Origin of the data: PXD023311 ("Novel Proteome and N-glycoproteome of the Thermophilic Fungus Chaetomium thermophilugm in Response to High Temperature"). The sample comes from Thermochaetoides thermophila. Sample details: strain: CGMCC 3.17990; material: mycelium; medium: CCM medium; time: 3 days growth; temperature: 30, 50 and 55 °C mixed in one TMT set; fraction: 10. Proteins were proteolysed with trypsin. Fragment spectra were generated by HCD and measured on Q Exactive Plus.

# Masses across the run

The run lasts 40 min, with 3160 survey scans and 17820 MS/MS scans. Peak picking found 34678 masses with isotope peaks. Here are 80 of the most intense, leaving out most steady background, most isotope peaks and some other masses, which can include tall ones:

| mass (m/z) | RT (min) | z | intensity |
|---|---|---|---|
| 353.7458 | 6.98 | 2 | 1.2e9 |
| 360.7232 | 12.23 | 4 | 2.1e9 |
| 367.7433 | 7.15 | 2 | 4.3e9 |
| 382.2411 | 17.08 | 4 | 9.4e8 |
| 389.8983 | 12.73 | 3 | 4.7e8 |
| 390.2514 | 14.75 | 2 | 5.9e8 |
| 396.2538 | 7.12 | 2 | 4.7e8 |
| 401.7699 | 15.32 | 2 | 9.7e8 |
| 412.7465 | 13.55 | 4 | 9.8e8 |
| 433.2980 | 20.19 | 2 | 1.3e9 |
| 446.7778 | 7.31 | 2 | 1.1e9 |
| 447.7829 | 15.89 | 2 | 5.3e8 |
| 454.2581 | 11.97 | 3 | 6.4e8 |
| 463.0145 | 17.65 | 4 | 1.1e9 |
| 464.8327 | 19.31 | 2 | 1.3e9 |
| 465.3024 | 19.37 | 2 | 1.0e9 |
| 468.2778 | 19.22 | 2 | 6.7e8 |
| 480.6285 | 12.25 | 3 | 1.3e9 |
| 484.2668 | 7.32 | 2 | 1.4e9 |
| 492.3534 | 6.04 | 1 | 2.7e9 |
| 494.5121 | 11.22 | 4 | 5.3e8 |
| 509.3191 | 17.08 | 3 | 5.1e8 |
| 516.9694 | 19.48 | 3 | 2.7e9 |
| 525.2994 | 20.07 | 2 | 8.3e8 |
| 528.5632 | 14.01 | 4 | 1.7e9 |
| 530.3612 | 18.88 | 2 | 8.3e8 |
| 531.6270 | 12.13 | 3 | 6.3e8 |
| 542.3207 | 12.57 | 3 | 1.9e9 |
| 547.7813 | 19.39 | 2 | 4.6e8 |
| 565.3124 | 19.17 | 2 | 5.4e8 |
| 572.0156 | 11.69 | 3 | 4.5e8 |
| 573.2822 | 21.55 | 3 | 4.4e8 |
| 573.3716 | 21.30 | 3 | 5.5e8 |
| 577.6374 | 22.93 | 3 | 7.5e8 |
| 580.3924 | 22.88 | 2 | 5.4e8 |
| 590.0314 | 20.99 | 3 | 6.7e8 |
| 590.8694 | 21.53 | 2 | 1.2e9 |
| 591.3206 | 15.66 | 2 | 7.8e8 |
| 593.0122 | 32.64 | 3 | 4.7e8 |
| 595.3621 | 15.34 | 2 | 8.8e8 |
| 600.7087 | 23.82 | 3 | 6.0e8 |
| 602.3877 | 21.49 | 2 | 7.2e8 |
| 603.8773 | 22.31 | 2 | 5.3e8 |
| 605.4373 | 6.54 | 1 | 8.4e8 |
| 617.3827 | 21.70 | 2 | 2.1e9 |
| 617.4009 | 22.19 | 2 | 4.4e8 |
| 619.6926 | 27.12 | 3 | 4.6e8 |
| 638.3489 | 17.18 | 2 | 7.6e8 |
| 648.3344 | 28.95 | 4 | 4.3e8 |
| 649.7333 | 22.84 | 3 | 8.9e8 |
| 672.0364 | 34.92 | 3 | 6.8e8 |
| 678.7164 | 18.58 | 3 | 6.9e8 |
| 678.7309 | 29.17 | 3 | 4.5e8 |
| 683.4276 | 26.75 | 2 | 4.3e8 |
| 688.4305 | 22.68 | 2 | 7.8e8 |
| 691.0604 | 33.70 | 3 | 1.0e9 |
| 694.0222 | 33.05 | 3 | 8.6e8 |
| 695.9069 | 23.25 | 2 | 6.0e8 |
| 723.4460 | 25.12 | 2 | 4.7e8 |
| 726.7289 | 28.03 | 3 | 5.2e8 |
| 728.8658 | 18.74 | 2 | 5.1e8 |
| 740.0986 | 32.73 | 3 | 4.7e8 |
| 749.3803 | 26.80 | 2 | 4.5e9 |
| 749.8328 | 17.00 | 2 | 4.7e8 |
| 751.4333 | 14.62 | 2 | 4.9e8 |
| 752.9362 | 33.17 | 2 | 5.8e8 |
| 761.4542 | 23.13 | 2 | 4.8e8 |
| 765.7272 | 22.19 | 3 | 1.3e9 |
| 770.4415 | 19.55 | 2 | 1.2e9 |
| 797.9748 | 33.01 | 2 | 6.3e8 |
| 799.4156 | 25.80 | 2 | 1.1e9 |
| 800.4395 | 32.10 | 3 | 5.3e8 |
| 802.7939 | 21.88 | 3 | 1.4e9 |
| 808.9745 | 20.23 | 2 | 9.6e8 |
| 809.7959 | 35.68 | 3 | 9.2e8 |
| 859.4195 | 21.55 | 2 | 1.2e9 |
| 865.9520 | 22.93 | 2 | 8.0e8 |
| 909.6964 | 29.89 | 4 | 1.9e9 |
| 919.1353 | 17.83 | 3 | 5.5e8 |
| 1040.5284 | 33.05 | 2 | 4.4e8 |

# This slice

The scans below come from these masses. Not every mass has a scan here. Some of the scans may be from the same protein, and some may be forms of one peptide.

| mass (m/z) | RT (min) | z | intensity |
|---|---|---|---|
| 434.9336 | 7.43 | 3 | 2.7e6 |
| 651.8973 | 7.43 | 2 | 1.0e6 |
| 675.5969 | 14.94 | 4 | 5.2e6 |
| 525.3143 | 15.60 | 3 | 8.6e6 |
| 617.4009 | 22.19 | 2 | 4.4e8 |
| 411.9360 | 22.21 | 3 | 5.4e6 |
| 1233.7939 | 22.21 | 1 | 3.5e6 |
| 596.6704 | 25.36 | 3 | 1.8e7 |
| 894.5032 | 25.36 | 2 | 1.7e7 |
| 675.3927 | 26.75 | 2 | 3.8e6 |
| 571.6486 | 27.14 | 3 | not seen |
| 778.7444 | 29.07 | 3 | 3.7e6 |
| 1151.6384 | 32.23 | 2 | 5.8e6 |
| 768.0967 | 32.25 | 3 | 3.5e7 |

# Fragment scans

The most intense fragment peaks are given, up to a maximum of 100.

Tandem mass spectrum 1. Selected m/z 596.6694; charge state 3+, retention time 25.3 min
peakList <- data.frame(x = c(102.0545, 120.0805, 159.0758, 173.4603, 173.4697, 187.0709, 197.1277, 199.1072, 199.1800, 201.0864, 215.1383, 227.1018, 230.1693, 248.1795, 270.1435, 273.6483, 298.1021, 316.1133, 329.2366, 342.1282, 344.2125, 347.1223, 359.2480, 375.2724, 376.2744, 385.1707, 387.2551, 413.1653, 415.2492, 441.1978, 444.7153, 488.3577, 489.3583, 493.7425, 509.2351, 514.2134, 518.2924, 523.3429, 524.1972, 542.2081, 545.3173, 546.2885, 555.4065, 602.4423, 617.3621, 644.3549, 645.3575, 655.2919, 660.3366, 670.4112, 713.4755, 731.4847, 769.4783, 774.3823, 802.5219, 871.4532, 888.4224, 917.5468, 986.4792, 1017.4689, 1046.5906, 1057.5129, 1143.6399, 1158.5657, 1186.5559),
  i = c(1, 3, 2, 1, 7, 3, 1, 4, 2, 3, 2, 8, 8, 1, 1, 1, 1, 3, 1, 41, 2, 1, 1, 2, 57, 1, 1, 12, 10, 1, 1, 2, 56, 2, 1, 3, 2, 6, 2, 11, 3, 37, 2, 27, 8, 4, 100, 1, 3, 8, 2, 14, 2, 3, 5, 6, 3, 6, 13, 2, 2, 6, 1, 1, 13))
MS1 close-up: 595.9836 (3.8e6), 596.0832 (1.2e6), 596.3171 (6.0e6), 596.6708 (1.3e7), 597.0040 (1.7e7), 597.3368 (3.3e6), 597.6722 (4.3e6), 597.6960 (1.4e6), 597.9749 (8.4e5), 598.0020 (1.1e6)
Matches: {"(+229.16)-NAMVPEDAELLK(+229.16)": "99%"}
Peak annotations: y1 = 376.27, y2 = 489.36, y3 = 602.44, y4 = 731.48, y5 = 802.52, y6 = 917.55, y7 = 1046.59, y8 = 1143.64, b1 = 344.21, b2 = 415.25, b3 = 546.29, b4 = 645.36, b6 = 871.45, b7 = 986.48, b8 = 1057.51, b9 = 1186.56, y1-NH3 = 359.25, y4-H2O = 713.48, a2 = 387.26, a3 = 518.29, a4 = 617.36, a9 = 1158.57, DA-CO internal = 159.08, DA internal = 187.07, VP internal = 197.13, PE-CO internal = 199.11, AE internal = 201.09, PE internal = 227.10, EDA-H2O internal = 298.10, EDA internal = 316.11, PED internal = 342.13, PEDA internal = 413.17, VPED internal = 441.20, PEDAE internal = 542.21, PEDAEL internal = 655.29, E immonium = 102.05, intact tag = 230.17

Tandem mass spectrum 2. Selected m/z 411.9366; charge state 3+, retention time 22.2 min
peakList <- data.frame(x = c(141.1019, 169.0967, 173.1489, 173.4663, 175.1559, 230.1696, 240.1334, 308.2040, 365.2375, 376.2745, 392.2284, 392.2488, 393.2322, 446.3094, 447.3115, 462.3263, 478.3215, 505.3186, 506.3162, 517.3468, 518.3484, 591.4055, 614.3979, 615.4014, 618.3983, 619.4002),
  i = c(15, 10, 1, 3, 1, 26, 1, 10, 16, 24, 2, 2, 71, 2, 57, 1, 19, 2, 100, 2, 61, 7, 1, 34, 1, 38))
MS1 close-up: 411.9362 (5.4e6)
Matches: {"(+229.16)-YLIPAAK(+229.16)": "99%"}
Peak annotations: y1 = 376.27, y2 = 447.31, y3 = 518.35, y4 = 615.40, y4++ = 308.20, b1 = 393.23, b2 = 506.32, b3 = 619.40, a1 = 365.24, a2 = 478.32, a3 = 591.41, PA-CO internal = 141.10, PA internal = 169.10, PAA internal = 240.13, intact tag = 230.17

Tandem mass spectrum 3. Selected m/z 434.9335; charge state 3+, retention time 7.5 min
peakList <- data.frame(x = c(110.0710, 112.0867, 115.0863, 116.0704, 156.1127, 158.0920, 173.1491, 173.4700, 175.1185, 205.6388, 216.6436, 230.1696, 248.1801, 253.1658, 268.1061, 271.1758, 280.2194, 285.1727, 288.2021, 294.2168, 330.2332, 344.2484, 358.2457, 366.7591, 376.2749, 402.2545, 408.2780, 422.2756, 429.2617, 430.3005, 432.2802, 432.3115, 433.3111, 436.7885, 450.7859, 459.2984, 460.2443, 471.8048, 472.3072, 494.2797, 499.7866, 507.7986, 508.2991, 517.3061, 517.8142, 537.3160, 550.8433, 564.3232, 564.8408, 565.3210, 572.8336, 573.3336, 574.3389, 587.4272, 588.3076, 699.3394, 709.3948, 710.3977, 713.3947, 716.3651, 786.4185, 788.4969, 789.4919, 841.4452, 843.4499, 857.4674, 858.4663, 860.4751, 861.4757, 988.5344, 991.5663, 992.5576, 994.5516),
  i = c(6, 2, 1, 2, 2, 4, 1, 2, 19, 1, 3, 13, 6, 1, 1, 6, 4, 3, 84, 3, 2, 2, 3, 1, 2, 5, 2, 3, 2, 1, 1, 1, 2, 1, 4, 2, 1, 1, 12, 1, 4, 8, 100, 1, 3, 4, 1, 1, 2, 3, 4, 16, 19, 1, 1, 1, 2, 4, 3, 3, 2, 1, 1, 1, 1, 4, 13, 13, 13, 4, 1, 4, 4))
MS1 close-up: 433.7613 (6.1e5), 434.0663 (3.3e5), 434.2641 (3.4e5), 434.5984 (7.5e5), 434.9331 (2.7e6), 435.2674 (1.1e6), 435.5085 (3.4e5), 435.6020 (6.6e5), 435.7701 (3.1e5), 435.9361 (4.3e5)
Matches: {"(+229.16)-K(+229.16)QQGDLR": "99%"}
Peak annotations: y1 = 175.12, y2 = 288.20, y5 = 588.31, y6 = 716.37, b1 = 587.43, b1++ = 294.22, b2++ = 358.25, b3++ = 422.28, b4++ = 450.79, b5++ = 508.30, b6++ = 564.84, y1-NH3 = 158.09, y2-NH3 = 271.18, y6-NH3 = 699.34, b5-NH3++ = 499.79, precursor-NH3+++ = 429.26, R-NH3 immonium = 112.09, intact tag = 230.17

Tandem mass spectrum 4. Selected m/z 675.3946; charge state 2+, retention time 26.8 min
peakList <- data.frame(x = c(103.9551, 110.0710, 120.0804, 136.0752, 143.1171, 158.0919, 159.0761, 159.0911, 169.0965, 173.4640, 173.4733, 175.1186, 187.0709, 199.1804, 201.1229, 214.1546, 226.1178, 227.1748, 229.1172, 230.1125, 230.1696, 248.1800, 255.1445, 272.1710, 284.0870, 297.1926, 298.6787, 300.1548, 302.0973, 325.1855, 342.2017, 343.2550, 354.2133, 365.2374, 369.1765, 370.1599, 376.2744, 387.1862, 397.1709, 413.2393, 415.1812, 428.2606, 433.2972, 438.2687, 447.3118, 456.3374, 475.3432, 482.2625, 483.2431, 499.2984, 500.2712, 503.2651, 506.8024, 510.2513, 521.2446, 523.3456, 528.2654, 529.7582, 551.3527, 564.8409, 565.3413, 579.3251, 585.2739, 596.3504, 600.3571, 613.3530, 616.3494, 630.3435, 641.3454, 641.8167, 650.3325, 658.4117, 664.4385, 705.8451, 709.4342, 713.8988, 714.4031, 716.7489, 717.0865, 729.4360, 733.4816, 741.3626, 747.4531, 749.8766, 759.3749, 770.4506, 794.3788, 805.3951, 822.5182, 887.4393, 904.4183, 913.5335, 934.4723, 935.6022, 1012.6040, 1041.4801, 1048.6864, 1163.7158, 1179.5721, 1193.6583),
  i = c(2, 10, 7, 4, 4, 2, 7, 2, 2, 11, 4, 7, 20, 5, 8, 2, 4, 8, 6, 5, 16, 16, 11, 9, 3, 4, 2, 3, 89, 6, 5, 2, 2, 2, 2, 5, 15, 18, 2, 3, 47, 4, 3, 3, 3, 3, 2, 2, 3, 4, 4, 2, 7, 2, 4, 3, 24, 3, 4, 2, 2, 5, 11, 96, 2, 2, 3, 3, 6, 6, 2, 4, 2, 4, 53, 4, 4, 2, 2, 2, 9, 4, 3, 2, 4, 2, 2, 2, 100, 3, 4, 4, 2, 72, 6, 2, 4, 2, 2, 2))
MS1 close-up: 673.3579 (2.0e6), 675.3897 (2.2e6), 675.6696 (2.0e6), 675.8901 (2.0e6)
Matches: {"DADIIIIPAGVPR": "99%"}
Peak annotations: y1 = 175.12, y2 = 272.17, y4 = 428.26, y5 = 499.30, y6 = 596.35, y6++ = 298.68, y7 = 709.43, y8 = 822.52, y9 = 935.60, y10 = 1048.69, y11 = 1163.72, b2 = 187.07, b3 = 302.10, b4 = 415.18, b5 = 528.27, b6 = 641.35, y1-NH3 = 158.09, y2-NH3 = 255.14, y3-NH3 = 354.21, y6-NH3 = 579.33, b3-H2O = 284.09, b4-H2O = 397.17, b5-H2O = 510.25, a2 = 159.08, a4 = 387.19, a5 = 500.27, a6 = 613.35, PA internal = 169.10, II-CO internal = 199.18, DI-CO internal = 201.12, PAG internal = 226.12, II internal = 227.17, DI internal = 229.12, ADI internal = 300.15, PAGV internal = 325.19, DII internal = 342.20, ADII internal = 413.24

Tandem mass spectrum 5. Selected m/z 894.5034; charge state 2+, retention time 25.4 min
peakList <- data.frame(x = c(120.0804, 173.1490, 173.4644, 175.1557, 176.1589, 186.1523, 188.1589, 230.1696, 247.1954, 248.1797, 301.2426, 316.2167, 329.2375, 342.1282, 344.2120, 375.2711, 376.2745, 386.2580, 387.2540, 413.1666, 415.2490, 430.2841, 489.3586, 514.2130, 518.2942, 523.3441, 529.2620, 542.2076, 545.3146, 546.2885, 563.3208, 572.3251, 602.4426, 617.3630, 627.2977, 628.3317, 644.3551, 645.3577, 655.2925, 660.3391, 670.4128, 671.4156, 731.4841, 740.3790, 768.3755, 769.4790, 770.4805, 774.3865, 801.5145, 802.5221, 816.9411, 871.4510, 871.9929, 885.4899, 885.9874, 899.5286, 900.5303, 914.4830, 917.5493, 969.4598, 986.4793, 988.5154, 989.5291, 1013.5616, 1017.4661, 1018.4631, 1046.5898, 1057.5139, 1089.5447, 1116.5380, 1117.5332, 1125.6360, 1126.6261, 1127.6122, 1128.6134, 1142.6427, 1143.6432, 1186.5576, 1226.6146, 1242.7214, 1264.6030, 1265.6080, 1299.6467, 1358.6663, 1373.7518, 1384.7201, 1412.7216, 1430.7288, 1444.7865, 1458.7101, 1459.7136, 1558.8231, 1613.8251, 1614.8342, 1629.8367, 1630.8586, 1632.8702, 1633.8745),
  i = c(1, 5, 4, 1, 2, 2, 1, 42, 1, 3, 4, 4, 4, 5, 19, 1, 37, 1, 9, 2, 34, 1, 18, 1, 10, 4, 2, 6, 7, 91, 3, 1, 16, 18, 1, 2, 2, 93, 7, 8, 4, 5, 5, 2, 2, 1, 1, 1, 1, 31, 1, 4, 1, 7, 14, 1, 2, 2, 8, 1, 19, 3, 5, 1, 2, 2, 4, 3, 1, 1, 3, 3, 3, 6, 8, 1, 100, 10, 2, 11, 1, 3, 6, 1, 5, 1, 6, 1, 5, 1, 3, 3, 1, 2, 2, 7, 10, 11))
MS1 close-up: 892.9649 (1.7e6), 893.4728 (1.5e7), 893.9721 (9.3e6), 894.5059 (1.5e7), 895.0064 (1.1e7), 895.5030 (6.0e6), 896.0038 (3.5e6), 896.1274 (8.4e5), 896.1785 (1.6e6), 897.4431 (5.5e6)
Same neutral mass as scan 1, in a different charge state and at about the same time. The peaks in common include that scan's y1, y2, y3, y4, y5, y6, y7 and y8.
Matches: {"(+229.16)-NAMVPEDAELLK(+229.16)": "99%"}
Peak annotations: y1 = 376.27, y2 = 489.36, y3 = 602.44, y4 = 731.48, y5 = 802.52, y6 = 917.55, y7 = 1046.59, y8 = 1143.64, y8++ = 572.33, y9 = 1242.72, y10 = 1373.75, y11 = 1444.79, b1 = 344.21, b2 = 415.25, b3 = 546.29, b4 = 645.36, b6 = 871.45, b7 = 986.48, b8 = 1057.51, b9 = 1186.56, b10 = 1299.65, b11 = 1412.72, y8-H2O = 1125.64, y8-NH3 = 1126.63, y8-H2O++ = 563.32, b3-NH3 = 529.26, b4-NH3 = 628.33, b7-NH3 = 969.46, a1 = 316.22, a2 = 387.25, a3 = 518.29, a4 = 617.36, precursor-H2O++ = 885.49, precursor-NH3++ = 885.99, PED internal = 342.13, PEDA internal = 413.17, PEDAE internal = 542.21, PEDAEL internal = 655.29, intact tag = 230.17

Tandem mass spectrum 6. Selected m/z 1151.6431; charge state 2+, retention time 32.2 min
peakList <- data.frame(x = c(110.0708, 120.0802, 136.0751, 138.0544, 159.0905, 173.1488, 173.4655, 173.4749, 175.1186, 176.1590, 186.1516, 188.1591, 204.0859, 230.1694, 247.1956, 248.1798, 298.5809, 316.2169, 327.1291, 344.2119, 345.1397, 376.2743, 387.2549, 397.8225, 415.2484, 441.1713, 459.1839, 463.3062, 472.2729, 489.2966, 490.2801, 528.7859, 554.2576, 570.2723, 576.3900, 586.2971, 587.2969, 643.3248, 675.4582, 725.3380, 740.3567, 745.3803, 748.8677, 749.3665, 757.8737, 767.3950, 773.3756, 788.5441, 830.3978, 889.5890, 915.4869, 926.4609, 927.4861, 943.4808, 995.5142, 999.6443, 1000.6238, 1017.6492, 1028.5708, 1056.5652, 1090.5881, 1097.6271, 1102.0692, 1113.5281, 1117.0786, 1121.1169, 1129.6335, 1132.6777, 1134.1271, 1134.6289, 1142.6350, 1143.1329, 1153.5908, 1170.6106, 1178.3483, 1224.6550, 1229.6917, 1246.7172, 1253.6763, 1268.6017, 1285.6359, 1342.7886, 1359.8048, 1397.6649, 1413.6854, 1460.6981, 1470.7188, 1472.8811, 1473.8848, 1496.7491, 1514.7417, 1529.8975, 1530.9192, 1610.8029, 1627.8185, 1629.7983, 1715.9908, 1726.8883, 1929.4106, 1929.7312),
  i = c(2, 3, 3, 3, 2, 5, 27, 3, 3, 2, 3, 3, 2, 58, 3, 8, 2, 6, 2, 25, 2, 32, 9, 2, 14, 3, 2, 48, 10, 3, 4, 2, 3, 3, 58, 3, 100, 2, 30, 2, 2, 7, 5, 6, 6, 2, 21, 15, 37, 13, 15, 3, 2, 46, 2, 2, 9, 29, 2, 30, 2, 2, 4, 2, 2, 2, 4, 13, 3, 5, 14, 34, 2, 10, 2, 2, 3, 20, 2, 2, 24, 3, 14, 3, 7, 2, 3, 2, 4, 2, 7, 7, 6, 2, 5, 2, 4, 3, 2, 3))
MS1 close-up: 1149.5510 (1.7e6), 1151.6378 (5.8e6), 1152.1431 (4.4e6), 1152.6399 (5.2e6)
Matches: {"(+229.16)-NAGDWGLLNDQTLVLSK(+229.16)": "99%"}
Peak annotations: y1 = 376.27, y2 = 463.31, y3 = 576.39, y4 = 675.46, y5 = 788.54, y6 = 889.59, y7 = 1017.65, y8 = 1132.68, y9 = 1246.72, y10 = 1359.80, y11 = 1472.88, y12 = 1529.90, y13 = 1715.99, b1 = 344.21, b2 = 415.25, b3 = 472.27, b4 = 587.30, b5 = 773.38, b6 = 830.40, b7 = 943.48, b8 = 1056.57, b9 = 1170.61, b10 = 1285.64, b11 = 1413.69, b12 = 1514.74, b13 = 1627.82, b14 = 1726.89, y7-H2O = 999.64, y7-NH3 = 1000.62, y9-NH3 = 1229.69, b4-NH3 = 570.27, b7-NH3 = 926.46, b9-NH3 = 1153.59, b10-NH3 = 1268.60, b13-NH3 = 1610.80, a1 = 316.22, a2 = 387.25, a5 = 745.38, a7 = 915.49, a8 = 1028.57, precursor-H2O++ = 1142.64, precursor-NH3++ = 1143.13, DQT-H2O internal = 327.13, DQT internal = 345.14, NDQT internal = 459.18, W immonium = 159.09, intact tag = 230.17

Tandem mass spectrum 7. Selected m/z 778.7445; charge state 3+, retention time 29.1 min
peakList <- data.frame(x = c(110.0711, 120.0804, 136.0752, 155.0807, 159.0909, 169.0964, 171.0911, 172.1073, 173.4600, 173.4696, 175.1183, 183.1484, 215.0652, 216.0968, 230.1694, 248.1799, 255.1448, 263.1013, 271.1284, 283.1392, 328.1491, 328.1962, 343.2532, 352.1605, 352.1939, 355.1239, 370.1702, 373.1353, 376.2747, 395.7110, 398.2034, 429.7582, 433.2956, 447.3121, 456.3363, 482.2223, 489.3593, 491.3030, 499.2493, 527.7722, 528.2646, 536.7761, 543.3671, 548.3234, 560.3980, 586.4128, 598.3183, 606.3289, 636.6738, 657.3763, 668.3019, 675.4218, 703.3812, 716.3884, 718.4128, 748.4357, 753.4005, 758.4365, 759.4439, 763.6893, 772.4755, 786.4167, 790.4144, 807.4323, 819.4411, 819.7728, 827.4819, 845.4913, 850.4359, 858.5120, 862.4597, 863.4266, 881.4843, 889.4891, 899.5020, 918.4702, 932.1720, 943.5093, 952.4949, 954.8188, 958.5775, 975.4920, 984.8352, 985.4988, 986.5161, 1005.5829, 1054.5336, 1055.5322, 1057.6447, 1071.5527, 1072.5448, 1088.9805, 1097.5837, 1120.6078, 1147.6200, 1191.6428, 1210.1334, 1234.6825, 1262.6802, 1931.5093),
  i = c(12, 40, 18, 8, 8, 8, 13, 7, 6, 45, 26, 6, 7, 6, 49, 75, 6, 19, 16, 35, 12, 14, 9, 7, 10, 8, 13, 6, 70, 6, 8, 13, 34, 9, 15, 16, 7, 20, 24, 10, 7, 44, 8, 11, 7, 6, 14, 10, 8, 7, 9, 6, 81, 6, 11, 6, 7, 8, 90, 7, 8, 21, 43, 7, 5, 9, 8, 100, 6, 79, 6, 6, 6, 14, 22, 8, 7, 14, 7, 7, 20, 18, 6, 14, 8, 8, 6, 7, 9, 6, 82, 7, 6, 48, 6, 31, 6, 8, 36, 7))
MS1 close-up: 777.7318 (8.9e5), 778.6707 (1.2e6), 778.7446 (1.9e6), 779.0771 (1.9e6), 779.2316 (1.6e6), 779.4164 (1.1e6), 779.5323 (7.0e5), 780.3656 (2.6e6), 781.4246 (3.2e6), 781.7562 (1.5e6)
Matches: {"(+229.16)-LLSTDVFDAAPGQSPDDK(+229.16)": "99%"}
Peak annotations: y1 = 376.27, y2 = 491.30, y3 = 606.33, y4 = 703.38, y4++ = 352.19, y5 = 790.41, y5++ = 395.71, y6 = 918.47, y7 = 975.49, y8 = 1072.54, y8++ = 536.78, b1 = 343.25, b2 = 456.34, b3 = 543.37, b5 = 759.44, b6 = 858.51, b7 = 1005.58, b8 = 1120.61, b9 = 1191.64, b10 = 1262.68, y8-H2O = 1054.53, y8-H2O++ = 527.77, y8-NH3++ = 528.26, a10 = 1234.68, PG internal = 155.08, AP internal = 169.10, QS internal = 216.10, FD internal = 263.10, PGQ internal = 283.14, PGQS internal = 370.17, F immonium = 120.08, intact tag = 230.17, y8-H2O isotope = 1055.53

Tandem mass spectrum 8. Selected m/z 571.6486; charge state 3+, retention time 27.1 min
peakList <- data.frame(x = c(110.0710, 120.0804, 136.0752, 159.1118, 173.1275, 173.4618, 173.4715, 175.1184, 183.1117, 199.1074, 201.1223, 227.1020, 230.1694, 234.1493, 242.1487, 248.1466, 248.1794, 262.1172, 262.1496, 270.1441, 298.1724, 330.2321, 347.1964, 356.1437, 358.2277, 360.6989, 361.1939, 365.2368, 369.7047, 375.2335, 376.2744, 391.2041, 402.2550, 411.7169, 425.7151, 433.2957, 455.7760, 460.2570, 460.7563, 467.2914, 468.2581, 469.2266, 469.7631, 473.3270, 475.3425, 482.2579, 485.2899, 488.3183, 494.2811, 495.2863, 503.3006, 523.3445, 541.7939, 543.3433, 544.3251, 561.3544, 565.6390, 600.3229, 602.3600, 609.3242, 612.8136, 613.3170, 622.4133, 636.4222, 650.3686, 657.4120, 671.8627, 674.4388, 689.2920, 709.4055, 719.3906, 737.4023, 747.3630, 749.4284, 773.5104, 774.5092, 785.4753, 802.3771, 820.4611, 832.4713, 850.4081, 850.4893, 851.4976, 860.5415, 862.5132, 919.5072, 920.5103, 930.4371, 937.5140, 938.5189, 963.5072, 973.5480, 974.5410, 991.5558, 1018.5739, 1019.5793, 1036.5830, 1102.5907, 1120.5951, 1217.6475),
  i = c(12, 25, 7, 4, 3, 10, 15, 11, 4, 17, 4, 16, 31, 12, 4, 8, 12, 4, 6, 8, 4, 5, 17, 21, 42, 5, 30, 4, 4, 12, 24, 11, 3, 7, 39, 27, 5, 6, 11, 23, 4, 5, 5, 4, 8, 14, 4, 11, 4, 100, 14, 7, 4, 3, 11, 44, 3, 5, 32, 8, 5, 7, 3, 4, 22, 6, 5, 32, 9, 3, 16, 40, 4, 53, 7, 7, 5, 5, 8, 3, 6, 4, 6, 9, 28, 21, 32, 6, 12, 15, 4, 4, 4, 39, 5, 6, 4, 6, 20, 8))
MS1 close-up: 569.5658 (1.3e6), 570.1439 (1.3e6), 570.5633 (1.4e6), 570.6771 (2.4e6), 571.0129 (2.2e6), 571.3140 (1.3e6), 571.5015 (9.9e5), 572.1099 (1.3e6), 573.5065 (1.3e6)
Matches: {"(+229.16)-QHPEELFNLLSR via the M+1 peak": "99%"}
Peak annotations: y1 = 175.12, y2 = 262.15, y3 = 375.23, y4 = 488.32, y5 = 602.36, y6 = 749.43, y7 = 862.51, y8 = 991.56, y9 = 1120.60, y10 = 1217.65, y10++ = 609.32, b1 = 358.23, b2 = 495.29, b2++ = 248.15, b4++ = 361.19, b5++ = 425.72, b6 = 963.51, b6++ = 482.26, b8++ = 612.81, y8-H2O = 973.55, y9-H2O = 1102.59, y10-H2O++ = 600.32, a1 = 330.23, a2 = 467.29, precursor-NH3+++ = 565.64, LS-CO internal = 173.13, LS-H2O internal = 183.11, PE-CO internal = 199.11, LS internal = 201.12, PE internal = 227.10, FN internal = 262.12, PEE internal = 356.14, PEEL internal = 469.23, H immonium = 110.07, F immonium = 120.08, intact tag = 230.17, b8++ isotope = 613.32

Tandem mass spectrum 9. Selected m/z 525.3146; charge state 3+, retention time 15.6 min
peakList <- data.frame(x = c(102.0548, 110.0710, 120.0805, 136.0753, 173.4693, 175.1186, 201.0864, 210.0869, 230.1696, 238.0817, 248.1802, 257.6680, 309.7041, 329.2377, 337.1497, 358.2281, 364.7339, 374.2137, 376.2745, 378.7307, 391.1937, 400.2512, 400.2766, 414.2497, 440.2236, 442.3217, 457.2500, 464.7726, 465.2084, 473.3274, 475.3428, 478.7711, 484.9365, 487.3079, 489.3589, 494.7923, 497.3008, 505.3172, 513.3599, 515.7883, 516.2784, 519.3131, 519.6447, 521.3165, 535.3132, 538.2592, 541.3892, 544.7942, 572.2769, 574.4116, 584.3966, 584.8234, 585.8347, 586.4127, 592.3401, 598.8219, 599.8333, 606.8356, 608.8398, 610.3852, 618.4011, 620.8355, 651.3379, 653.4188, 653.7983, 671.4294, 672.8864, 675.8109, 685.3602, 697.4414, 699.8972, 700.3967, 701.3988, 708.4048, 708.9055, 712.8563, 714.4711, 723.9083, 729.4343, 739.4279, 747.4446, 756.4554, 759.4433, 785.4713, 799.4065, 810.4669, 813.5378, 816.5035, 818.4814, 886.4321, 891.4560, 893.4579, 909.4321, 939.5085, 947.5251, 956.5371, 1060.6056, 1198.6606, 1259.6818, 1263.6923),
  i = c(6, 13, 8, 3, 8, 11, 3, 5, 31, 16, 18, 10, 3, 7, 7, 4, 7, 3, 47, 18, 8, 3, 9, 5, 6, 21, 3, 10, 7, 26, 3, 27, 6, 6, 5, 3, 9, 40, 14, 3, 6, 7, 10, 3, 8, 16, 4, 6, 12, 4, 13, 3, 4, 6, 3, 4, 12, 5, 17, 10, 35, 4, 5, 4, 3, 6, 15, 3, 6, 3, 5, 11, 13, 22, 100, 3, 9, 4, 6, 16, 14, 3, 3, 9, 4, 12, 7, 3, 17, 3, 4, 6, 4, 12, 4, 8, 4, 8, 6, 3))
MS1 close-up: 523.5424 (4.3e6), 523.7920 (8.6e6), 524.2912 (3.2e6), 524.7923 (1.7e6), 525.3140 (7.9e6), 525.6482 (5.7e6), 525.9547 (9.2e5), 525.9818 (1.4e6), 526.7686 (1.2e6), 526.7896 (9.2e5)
Matches: {"(+229.16)-QRIEAELEK(+229.16)": "99%"}
Peak annotations: y1 = 376.27, y2 = 505.32, y3 = 618.40, y3++ = 309.70, y4 = 747.44, y5 = 818.48, y6 = 947.53, y7 = 1060.61, b1 = 358.23, b2++ = 257.67, b4 = 756.46, b4++ = 378.73, b5++ = 414.25, b6 = 956.54, b6++ = 478.77, b7++ = 535.31, b8 = 1198.66, b8++ = 599.83, y2-H2O = 487.31, y4-H2O = 729.43, b2-NH3 = 497.30, b3-NH3 = 610.39, b4-NH3 = 739.43, b5-NH3 = 810.47, b6-NH3 = 939.51, precursor-H2O+++ = 519.31, E immonium = 102.05, intact tag = 230.17, precursor-H2O+++ isotope = 519.64

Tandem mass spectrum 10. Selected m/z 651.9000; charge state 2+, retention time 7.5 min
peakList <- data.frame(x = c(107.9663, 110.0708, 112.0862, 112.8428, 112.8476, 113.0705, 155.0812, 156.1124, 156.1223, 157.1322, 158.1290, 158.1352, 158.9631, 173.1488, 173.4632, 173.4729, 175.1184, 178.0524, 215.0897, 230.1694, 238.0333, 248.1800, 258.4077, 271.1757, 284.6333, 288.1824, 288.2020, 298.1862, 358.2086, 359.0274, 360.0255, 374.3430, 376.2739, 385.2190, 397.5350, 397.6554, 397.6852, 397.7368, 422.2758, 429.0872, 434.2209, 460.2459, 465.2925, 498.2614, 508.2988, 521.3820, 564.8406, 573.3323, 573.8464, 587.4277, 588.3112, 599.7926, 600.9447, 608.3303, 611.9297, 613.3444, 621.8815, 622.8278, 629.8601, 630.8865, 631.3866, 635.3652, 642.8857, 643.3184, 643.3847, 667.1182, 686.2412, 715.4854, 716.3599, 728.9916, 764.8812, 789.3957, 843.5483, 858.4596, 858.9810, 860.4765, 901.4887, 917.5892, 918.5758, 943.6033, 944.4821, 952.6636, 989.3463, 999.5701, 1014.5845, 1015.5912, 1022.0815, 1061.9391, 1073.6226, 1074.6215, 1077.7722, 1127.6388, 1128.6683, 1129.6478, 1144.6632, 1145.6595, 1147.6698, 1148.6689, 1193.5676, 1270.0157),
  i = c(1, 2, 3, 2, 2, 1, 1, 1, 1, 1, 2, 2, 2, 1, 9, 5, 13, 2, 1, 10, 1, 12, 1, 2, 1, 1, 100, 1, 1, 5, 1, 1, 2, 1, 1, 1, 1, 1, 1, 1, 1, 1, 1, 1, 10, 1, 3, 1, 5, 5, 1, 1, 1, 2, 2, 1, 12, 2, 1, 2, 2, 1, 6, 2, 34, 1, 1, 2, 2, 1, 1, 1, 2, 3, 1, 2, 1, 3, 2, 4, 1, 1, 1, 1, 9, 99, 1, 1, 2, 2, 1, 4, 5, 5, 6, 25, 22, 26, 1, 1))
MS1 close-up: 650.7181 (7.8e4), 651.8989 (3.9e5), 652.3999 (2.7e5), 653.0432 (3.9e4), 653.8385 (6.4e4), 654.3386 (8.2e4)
The same neutral mass as scan 3, at another charge and at about the same time. The peaks in common include scan 3's b1, b5++, b6++, y1, y2, y5 and y6.
Matches: {"(+229.16)-K(+229.16)QQGDLR": "85%"}
Peak annotations: y1 = 175.12, y2 = 288.20, y4 = 460.25, y5 = 588.31, y6 = 716.36, b1 = 587.43, b2 = 715.49, b3 = 843.55, b5 = 1015.59, b5++ = 508.30, b6 = 1128.67, b6++ = 564.84, y2-NH3 = 271.18, y3-H2O = 385.22, precursor-H2O++ = 642.89, precursor-NH3++ = 643.38, R-NH3 immonium = 112.09, intact tag = 230.17

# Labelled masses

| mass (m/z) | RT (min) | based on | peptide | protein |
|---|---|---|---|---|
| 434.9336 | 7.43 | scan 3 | (+229.16)-K(+229.16)QQGDLR | 26S proteasome regulatory subunit rpn5-like protein (G0S1L4) |
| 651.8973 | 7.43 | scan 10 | (+229.16)-K(+229.16)QQGDLR | 26S proteasome regulatory subunit rpn5-like protein (G0S1L4) |
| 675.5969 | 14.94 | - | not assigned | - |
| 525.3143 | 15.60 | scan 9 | (+229.16)-QRIEAELEK(+229.16) | Putative 14-3-3 protein (G0SBQ5) |
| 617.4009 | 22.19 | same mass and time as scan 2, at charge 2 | (+229.16)-YLIPAAK(+229.16) | Putative 14-3-3 protein (G0SBQ5) |
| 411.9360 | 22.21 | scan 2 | (+229.16)-YLIPAAK(+229.16) | Putative 14-3-3 protein (G0SBQ5) |
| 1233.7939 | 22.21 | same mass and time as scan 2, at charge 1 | (+229.16)-YLIPAAK(+229.16) | Putative 14-3-3 protein (G0SBQ5) |
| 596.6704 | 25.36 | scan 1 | (+229.16)-NAMVPEDAELLK(+229.16) | 26S proteasome regulatory subunit rpn5-like protein (G0S1L4) |
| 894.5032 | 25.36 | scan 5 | (+229.16)-NAMVPEDAELLK(+229.16) | 26S proteasome regulatory subunit rpn5-like protein (G0S1L4) |
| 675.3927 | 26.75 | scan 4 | DADIIIIPAGVPR | Malate dehydrogenase (G0SHJ7) |
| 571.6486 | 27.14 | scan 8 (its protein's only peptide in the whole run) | (+229.16)-QHPEELFNLLSR via the M+1 peak | TATA-binding protein-associated factor mot1 (G0S6C0) (rests on one peptide) |
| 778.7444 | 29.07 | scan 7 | (+229.16)-LLSTDVFDAAPGQSPDDK(+229.16) | 26S proteasome regulatory subunit rpn5-like protein (G0S1L4) |
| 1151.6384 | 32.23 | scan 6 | (+229.16)-NAGDWGLLNDQTLVLSK(+229.16) | 26S proteasome regulatory subunit rpn5-like protein (G0S1L4) |
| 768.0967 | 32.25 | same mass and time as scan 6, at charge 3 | (+229.16)-NAGDWGLLNDQTLVLSK(+229.16) | 26S proteasome regulatory subunit rpn5-like protein (G0S1L4) |

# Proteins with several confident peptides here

- Scans 1, 3, 5, 6, 7 and 10: 4 peptides of 26S proteasome regulatory subunit rpn5-like protein (CTHT_0014020, G0S1L4, Chaetomium thermophilum). These scans cover residues 67-83, 145-151, 318-329 and 350-367 of its 493 residues.
- Scans 2 and 9: 2 peptides of Putative 14-3-3 protein (CTHT_0054410, G0SBQ5, Chaetomium thermophilum). These scans cover residues 65-73 and 85-91 of its 240 residues.